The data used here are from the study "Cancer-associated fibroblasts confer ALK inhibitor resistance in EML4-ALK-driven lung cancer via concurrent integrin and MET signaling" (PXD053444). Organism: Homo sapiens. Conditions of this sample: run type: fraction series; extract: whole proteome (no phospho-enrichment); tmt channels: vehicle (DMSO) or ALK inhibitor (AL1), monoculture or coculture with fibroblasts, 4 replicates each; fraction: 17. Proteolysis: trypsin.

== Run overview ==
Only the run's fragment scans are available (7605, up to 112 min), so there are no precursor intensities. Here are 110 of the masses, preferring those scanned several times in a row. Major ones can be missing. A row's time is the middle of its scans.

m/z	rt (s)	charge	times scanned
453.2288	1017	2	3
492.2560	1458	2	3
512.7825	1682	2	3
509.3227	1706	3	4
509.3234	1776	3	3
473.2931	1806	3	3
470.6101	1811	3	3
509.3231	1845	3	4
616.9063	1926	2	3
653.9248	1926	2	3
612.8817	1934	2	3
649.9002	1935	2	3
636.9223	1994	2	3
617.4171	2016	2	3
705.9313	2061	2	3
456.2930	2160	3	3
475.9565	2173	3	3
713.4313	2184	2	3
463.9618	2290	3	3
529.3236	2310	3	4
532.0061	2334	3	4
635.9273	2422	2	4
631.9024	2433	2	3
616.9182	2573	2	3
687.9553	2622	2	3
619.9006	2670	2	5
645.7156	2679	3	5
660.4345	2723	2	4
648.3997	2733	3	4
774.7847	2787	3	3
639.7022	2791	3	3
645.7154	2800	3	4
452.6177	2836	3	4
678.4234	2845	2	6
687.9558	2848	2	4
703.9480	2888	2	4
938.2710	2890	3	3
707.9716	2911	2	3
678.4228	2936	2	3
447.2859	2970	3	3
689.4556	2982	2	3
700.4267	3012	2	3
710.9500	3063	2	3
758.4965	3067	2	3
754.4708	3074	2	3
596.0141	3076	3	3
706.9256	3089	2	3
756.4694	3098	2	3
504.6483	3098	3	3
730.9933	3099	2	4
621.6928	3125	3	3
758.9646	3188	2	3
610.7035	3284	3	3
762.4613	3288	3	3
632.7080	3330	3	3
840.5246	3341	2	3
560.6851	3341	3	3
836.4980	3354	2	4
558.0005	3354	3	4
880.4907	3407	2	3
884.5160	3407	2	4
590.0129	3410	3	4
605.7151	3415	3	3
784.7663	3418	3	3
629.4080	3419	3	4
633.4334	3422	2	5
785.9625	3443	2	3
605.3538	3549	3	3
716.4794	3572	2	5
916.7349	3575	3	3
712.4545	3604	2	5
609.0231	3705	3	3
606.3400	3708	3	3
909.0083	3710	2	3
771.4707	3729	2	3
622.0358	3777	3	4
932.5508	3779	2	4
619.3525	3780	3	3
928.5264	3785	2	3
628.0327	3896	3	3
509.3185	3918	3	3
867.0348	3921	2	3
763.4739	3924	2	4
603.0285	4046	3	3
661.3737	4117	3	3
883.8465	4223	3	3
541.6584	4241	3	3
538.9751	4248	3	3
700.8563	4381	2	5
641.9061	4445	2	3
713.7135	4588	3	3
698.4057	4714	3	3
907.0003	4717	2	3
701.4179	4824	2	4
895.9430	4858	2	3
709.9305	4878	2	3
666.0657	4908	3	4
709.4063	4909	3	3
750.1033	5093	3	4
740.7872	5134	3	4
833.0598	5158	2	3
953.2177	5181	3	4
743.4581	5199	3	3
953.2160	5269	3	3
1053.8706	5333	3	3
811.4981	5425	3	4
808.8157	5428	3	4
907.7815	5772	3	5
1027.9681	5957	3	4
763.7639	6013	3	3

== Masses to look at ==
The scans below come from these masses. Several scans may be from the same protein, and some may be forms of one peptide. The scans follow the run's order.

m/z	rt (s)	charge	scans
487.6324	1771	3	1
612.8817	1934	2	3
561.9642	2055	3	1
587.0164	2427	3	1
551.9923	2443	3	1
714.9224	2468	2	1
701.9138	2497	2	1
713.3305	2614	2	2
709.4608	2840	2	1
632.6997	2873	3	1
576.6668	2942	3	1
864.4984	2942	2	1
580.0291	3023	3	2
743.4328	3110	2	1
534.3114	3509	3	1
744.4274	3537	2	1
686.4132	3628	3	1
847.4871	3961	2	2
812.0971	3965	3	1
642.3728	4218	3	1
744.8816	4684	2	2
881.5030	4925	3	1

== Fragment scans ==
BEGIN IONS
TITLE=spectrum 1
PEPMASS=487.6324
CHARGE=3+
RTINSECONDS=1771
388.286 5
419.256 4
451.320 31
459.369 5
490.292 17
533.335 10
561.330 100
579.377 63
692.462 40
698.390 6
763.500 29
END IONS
Shortlist:
#1 (tmtpro)-NAAHAIQK(tmtpro), 0.99
Protein: AP-3 complex subunit beta-1 (AP3B1, O00203)
Peak annotations: 561.330 b3; 579.377 y2; 692.462 y3; 451.320 y1; 763.500 y4; 490.292 b2; 533.335 a3; 698.390 b4; 419.256 b1

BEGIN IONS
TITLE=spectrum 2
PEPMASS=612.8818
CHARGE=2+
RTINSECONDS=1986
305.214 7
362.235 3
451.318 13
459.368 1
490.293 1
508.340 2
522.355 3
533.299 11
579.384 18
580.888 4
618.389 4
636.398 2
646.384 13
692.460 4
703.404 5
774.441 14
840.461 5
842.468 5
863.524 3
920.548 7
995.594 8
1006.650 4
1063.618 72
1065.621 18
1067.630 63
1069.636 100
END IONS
Shortlist:
#1 (tmtpro)-GGNIGAK(tmtpro), 0.99
Protein: Peroxisomal multifunctional enzyme type 2 (HSD17B4, P51659)
Peak annotations: 774.441 b6; 451.318 y1; 646.384 b4; 533.299 b3; 305.214 cleaved tag; 703.404 b5; 618.389 a4; 692.460 y4; 362.235 b1; 522.355 y2; 863.524 y6

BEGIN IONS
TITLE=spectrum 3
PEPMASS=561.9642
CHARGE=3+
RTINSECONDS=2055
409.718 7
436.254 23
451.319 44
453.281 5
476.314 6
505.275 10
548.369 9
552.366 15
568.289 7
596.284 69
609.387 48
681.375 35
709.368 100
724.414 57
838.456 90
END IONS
Shortlist:
#1 (tmtpro)-MC(cam)IHNDGTK(tmtpro), 0.99
Protein: Volume-regulated anion channel subunit LRRC8C (LRRC8C, Q8TDW0)
Peak annotations: 709.368 b3; 838.456 y5; 596.284 b2; 724.414 y4; 609.387 y3; 451.319 y1; 681.375 a3; 436.254 b1; 552.366 y2; 568.289 a2

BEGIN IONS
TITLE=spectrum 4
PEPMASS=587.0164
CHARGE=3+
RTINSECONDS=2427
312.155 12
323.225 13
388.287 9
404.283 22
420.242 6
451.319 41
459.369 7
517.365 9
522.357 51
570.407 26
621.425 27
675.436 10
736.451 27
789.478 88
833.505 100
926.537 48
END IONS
Shortlist:
#1 (tmtpro)-VLGTNHPDVAK(tmtpro), 0.99
Protein: Kinesin light chain 4 (KLC4, Q9NSK0)
Peak annotations: 833.505 y5; 789.478 b5; 522.357 y2; 926.537 b6; 451.319 y1; 621.425 y3; 736.451 y4; 404.283 b1; 312.155 int PDV; 675.436 b4; 517.365 b2

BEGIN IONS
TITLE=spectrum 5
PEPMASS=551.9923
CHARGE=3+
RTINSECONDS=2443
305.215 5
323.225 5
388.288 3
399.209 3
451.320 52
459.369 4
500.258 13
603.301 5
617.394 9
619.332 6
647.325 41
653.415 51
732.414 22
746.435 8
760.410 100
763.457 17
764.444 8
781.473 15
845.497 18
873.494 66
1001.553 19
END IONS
Shortlist:
#1 NRQTFLLQTTK(tmtpro), 0.99
Protein: Metastasis-associated protein MTA2 (MTA2, O94776)
Peak annotations: 760.410 b6; 873.494 b7; 451.320 y1; 653.415 y3; 647.325 b5; 732.414 a6; 1001.553 b8; 845.497 a7; 763.457 y4-H2O; 781.473 y4; 500.258 b4; 764.444 y4-NH3; 619.332 a5; 305.215 cleaved tag; 399.209 b3

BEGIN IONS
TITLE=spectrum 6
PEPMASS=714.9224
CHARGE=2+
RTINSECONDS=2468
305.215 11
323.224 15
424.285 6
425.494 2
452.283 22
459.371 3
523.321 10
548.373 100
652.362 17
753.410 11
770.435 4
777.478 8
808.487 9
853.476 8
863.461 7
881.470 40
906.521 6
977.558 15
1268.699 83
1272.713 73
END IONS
Shortlist:
#1 (tmtpro)-FAETQPK(tmtpro), 0.99
Protein: Elongation factor 1-gamma (EEF1G, P26641)
Peak annotations: 548.373 y2; 881.470 b5; 452.283 b1; 652.362 b3; 977.558 y6; 753.410 b4; 305.215 cleaved tag; 523.321 b2; 777.478 y4; 853.476 a5; 863.461 b5-H2O; 424.285 a1; 906.521 y5

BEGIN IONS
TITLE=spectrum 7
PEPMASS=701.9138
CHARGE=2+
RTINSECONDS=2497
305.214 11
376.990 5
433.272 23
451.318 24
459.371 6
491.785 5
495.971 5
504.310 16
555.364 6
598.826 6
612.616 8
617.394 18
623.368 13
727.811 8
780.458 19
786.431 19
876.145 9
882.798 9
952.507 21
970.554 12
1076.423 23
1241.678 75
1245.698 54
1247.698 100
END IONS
Shortlist:
#1 (tmtpro)-QALYGDK(tmtpro), 0.99
Protein: Regulation of nuclear pre-mRNA domain-containing protein 1A (RPRD1A, Q96P16)
Peak annotations: 451.318 y1; 433.272 b1; 952.507 b6; 780.458 b4; 786.431 y4; 617.394 b3; 504.310 b2; 623.368 y3; 970.554 y6; 305.214 cleaved tag

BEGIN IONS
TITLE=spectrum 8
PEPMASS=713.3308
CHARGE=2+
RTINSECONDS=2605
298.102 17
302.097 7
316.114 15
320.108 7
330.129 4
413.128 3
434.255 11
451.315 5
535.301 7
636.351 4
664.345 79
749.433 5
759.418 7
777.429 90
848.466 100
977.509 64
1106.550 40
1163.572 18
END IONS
Shortlist:
#1 (tmtpro)-ETELAEEGED, 0.99
Protein: Band 4.1-like protein 2 (EPB41L2, O43491)
Peak annotations: 848.466 b5; 777.429 b4; 664.345 b3; 977.509 b6; 1106.550 b7; 1163.572 b8; 298.102 int EEG-H2O; 316.114 int EEG; 434.255 b1; 320.108 y3; 759.418 b4-H2O; 302.097 y3-H2O; 535.301 b2; 749.433 a4; 330.129 int AEE; 636.351 a3

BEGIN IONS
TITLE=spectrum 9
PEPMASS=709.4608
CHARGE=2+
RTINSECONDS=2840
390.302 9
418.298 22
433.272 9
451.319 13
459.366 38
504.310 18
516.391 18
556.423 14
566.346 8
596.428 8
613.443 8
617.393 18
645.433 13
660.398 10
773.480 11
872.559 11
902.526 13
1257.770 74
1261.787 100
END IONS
Shortlist:
#1 (tmtpro)-LARQPPK(tmtpro), 0.65
Protein: RNA exonuclease 1 homolog (REXO1, Q8N1G1), if the peptide is right
Peak annotations: 418.298 b1; 451.319 y1; 645.433 b3; 773.480 b4; 390.302 a1

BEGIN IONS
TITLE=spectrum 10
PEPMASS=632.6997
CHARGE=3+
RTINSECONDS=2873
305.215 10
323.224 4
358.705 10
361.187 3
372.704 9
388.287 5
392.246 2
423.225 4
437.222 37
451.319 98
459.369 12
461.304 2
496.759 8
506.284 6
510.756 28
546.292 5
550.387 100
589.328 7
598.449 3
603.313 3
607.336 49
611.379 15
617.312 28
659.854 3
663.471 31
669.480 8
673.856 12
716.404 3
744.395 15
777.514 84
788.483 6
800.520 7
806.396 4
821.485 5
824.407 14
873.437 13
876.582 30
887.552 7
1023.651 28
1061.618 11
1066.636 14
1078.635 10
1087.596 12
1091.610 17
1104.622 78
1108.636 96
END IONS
Shortlist:
#1 (tmtpro)-SNTHEFVNLVK(tmtpro), 0.99
Protein: Vacuolar protein sorting-associated protein 26A (VPS26A, O75436)
Peak annotations: 550.387 y2; 451.319 y1; 777.514 y4; 607.336 b3; 437.222 b5++; 663.471 y3; 876.582 y5; 1023.651 y6; 617.312 b8++; 510.756 b6++; 744.395 b4; 873.437 b5; 673.856 b9++; 305.215 cleaved tag; 372.704 b4++; 589.328 b3-H2O; 506.284 b2; 716.404 a4; 361.187 int FVN; 392.246 b1

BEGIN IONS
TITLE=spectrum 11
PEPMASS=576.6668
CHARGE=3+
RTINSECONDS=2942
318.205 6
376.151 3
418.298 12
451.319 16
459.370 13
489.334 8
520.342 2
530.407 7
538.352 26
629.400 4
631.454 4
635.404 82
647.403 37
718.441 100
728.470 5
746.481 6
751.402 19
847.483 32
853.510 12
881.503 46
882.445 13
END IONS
Shortlist:
#1 (tmtpro)-LASAAYPDPSK(tmtpro), 0.99
Protein: Tyrosine--tRNA ligase, cytoplasmic (YARS1, P54577)
Peak annotations: 718.441 b5; 635.404 y3; 881.503 b6; 647.403 b4; 847.483 y5; 538.352 y2; 451.319 y1; 853.510 a6; 418.298 b1; 489.334 b2; 318.205 y3++; 376.151 int YPD; 520.342 y2-H2O

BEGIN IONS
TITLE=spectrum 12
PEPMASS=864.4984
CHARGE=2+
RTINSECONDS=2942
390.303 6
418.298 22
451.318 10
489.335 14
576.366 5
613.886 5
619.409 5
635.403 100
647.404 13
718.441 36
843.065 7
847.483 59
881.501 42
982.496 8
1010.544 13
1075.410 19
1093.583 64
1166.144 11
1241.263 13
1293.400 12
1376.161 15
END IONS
Same neutral mass as scan 11, in a different charge state and at about the same time. Recurring here: scan 11's b1, b2, b4, b5, b6, y1, y3 and y5.
Shortlist:
#1 (tmtpro)-LASAAYPDPSK(tmtpro), 0.99
Protein: Tyrosine--tRNA ligase, cytoplasmic (YARS1, P54577)
Peak annotations: 635.403 y3; 1093.583 b8; 847.483 y5; 881.501 b6; 718.441 b5; 418.298 b1; 489.335 b2; 647.404 b4; 1010.544 y6; 451.318 y1; 390.303 a1; 619.409 a4; 576.366 b3

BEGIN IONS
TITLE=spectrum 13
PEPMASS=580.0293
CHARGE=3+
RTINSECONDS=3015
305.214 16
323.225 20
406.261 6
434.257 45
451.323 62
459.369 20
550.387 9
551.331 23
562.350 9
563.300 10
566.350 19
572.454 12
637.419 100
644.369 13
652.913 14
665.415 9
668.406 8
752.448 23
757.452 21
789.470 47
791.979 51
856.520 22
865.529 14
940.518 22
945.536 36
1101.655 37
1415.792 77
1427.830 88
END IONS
Shortlist:
#1 (tmtpro)-EARLVLDSVK(tmtpro), 0.99
Protein: Tubulin-specific chaperone A (TBCA, O75347)
Peak annotations: 637.419 y3; 451.323 y1; 434.257 b1; 1101.655 b7; 551.331 b7++; 752.448 y4; 856.520 b5-NH3; 757.452 b4-NH3; 305.214 cleaved tag; 652.913 y9++; 865.529 y5; 644.369 b3-NH3; 550.387 y2; 406.261 a1

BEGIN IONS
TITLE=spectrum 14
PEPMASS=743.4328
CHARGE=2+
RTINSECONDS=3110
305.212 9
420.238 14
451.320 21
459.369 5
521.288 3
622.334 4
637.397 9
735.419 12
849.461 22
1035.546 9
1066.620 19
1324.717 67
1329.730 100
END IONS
Shortlist:
#1 (tmtpro)-DTTLNWK(tmtpro), 0.99
Protein: Thymidylate kinase (DTYMK, P23919)
Peak annotations: 849.461 b5; 451.320 y1; 1066.620 y6; 420.238 b1; 735.419 b4; 305.212 cleaved tag; 637.397 y2; 1035.546 b6; 622.334 b3; 521.288 b2

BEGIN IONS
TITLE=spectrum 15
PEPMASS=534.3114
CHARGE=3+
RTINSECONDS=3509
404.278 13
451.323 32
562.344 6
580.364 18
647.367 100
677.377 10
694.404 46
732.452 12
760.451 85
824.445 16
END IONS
Shortlist:
#1 (tmtpro)-VENLFNEK(tmtpro), 0.99
Protein: General transcription factor II-I (GTF2I, P78347)
Peak annotations: 647.367 b3; 760.451 b4; 694.404 y3; 451.323 y1; 580.364 y2; 824.445 y4-NH3; 404.278 b1; 732.452 a4; 677.377 y3-NH3; 562.344 y2-H2O

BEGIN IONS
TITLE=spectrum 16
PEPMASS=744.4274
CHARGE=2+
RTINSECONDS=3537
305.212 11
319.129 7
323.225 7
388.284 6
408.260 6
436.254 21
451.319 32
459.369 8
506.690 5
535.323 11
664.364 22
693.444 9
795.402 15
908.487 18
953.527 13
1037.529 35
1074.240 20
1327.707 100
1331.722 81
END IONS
Shortlist:
#1 (tmtpro)-MVEMLEK(tmtpro), 0.99
Protein: p21-activated protein kinase-interacting protein 1 (PAK1IP1, Q9NWT1)
Peak annotations: 1037.529 b6; 451.319 y1; 664.364 b3; 436.254 b1; 908.487 b5; 795.402 b4; 953.527 y5; 535.323 b2; 305.212 cleaved tag; 693.444 y3; 408.260 a1

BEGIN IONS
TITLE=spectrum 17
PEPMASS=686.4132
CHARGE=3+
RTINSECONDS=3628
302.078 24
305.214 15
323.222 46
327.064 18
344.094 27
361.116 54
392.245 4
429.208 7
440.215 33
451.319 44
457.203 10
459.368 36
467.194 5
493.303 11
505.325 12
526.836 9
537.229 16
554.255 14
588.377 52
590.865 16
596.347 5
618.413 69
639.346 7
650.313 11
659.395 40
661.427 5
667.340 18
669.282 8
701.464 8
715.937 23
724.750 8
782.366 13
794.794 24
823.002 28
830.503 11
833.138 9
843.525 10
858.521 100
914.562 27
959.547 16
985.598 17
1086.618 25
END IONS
Shortlist:
#1 (tmtpro)-SILPQAALEEIHK(tmtpro), 0.99
Protein: Short-chain dehydrogenase/reductase 3 (DHRS3, O75911)
Peak annotations: 618.413 b3; 588.377 y2; 451.319 y1; 914.562 b6; 985.598 b7; 959.547 y5; 305.214 cleaved tag; 505.325 b2; 830.503 y4; 843.525 b5; 701.464 y3; 392.245 b1

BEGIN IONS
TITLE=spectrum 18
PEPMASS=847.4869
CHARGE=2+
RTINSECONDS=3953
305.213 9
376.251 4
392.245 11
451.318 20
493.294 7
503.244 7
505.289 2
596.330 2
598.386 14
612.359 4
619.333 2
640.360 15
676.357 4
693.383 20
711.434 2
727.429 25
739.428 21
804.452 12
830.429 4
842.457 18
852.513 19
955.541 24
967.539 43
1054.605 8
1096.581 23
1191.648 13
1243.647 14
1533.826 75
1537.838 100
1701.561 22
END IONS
Shortlist:
#1 (tmtpro)-STFVLDEFK(tmtpro), 0.99
Protein: Elongation factor 1-gamma (EEF1G, P26641)
Peak annotations: 967.539 b6; 727.429 y3; 955.541 y5; 1096.581 b7; 739.428 b4; 451.318 y1; 852.513 b5; 842.457 y4; 640.360 b3; 598.386 y2; 1243.647 b8; 392.245 b1; 305.213 cleaved tag; 1054.605 y6; 493.294 b2; 711.434 a4

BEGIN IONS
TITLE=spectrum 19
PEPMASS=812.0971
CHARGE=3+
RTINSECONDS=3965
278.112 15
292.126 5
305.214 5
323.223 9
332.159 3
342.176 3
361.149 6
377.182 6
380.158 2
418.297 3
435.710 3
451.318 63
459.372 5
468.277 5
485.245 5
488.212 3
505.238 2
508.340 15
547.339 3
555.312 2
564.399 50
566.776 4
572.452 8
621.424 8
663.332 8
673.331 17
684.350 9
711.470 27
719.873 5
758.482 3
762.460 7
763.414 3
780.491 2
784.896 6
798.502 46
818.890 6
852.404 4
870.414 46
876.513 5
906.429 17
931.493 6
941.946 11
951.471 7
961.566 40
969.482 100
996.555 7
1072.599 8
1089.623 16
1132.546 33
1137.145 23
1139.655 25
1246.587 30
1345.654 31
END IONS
Shortlist:
#1 (tmtpro)-YSEEGVYNVQYSFIK(tmtpro), 0.99
Protein: Palmitoyl-protein thioesterase ABHD10, mitochondrial (ABHD10, Q9NUJ1)
Peak annotations: 969.482 b6; 451.318 y1; 564.399 y2; 870.414 b5; 798.502 y4; 961.566 y5; 1132.546 b7; 1345.654 b9; 1246.587 b8; 711.470 y3; 1089.623 y6; 278.112 int YN; 684.350 b3; 1072.599 y6-NH3; 951.471 b6-H2O; 931.493 y13-H2O++; 377.182 int VYN; 292.126 int QY; 468.277 b1; 305.214 cleaved tag; 852.404 b5-H2O; 342.176 int NVQ; 505.238 int YNVQ; 780.491 y4-H2O; 555.312 b2

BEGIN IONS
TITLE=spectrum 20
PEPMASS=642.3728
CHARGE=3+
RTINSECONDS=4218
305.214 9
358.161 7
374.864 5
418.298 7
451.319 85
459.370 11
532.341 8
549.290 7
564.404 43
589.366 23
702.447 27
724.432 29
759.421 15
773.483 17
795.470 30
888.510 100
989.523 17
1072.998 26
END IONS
Shortlist:
#1 (tmtpro)-LNGLADLEAC(cam)IK(tmtpro), 0.99
Protein: Prolyl endopeptidase-like (PREPL, Q4J6C6)
Peak annotations: 888.510 b6; 451.319 y1; 564.404 y2; 795.470 y4; 724.432 y3; 702.447 b4; 589.366 b3; 773.483 b5; 305.214 cleaved tag; 532.341 b2; 418.298 b1; 358.161 int DLE

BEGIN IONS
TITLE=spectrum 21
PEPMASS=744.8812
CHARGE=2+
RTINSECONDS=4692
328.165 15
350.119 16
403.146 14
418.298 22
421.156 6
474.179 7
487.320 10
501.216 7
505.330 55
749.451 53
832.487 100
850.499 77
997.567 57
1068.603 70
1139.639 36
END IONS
Shortlist:
#1 (tmtpro)-LSPFTFAATDD, 0.99
Protein: V-type proton ATPase 116 kDa subunit a 3 (TCIRG1, Q13488)
Peak annotations: 832.487 b5-H2O; 850.499 b5; 1068.603 b7; 997.567 b6; 505.330 b2; 749.451 b4; 1139.639 b8; 418.298 b1; 350.119 y3; 403.146 y4-H2O; 487.320 b2-H2O; 474.179 y5-H2O; 421.156 y4

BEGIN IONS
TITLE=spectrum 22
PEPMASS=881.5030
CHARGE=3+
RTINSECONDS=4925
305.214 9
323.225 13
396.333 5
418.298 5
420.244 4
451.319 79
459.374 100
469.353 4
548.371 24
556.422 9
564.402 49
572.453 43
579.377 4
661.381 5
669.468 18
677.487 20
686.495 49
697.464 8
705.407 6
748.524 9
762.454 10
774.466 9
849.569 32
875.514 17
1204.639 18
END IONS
Shortlist:
#1 (tmtpro)-IENLTEEAFNTQVTALIK(tmtpro), 0.99
Protein: Nardilysin (NRDC, O43847)
Peak annotations: 451.319 y1; 564.402 y2; 849.569 y5; 677.487 y3; 1204.639 b8; 875.514 b5; 305.214 cleaved tag; 774.466 b4; 748.524 y4; 661.381 b3; 418.298 b1

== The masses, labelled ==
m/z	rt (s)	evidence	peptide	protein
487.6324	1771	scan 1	(tmtpro)-NAAHAIQK(tmtpro)	AP3B1
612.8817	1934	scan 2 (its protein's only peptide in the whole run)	(tmtpro)-GGNIGAK(tmtpro)	HSD17B4 (rests on one peptide)
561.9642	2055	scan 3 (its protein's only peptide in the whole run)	(tmtpro)-MC(cam)IHNDGTK(tmtpro)	LRRC8C (rests on one peptide)
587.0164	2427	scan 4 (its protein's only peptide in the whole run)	(tmtpro)-VLGTNHPDVAK(tmtpro)	KLC4 (rests on one peptide)
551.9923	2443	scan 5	NRQTFLLQTTK(tmtpro)	MTA2
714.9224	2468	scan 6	(tmtpro)-FAETQPK(tmtpro)	EEF1G
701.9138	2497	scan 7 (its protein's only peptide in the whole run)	(tmtpro)-QALYGDK(tmtpro)	RPRD1A (rests on one peptide)
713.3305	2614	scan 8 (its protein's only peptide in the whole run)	(tmtpro)-ETELAEEGED	EPB41L2 (rests on one peptide)
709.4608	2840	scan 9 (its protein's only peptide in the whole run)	(tmtpro)-LARQPPK(tmtpro) (uncertain)	REXO1, if the peptide is right (rests on one peptide)
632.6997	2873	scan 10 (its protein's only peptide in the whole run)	(tmtpro)-SNTHEFVNLVK(tmtpro)	VPS26A (rests on one peptide)
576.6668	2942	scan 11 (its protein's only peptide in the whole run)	(tmtpro)-LASAAYPDPSK(tmtpro)	YARS1 (rests on one peptide)
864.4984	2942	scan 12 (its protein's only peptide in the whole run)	(tmtpro)-LASAAYPDPSK(tmtpro)	YARS1 (rests on one peptide)
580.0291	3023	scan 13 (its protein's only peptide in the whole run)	(tmtpro)-EARLVLDSVK(tmtpro)	TBCA (rests on one peptide)
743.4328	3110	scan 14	(tmtpro)-DTTLNWK(tmtpro)	DTYMK
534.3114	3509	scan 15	(tmtpro)-VENLFNEK(tmtpro)	GTF2I
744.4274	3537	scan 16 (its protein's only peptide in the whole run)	(tmtpro)-MVEMLEK(tmtpro)	PAK1IP1 (rests on one peptide)
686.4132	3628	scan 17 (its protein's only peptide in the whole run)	(tmtpro)-SILPQAALEEIHK(tmtpro)	DHRS3 (rests on one peptide)
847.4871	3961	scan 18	(tmtpro)-STFVLDEFK(tmtpro)	EEF1G
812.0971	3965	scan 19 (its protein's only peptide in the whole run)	(tmtpro)-YSEEGVYNVQYSFIK(tmtpro)	ABHD10 (rests on one peptide)
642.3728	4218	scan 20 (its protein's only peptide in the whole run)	(tmtpro)-LNGLADLEAC(cam)IK(tmtpro)	PREPL (rests on one peptide)
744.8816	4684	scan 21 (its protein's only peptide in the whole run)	(tmtpro)-LSPFTFAATDD	TCIRG1 (rests on one peptide)
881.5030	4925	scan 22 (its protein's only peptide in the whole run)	(tmtpro)-IENLTEEAFNTQVTALIK(tmtpro)	NRDC (rests on one peptide)

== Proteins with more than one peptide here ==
- Scans 6 and 18: 2 peptides of Elongation factor 1-gamma (EEF1G, P26641). These scans cover residues 221-227 and 286-294 of its 437 residues.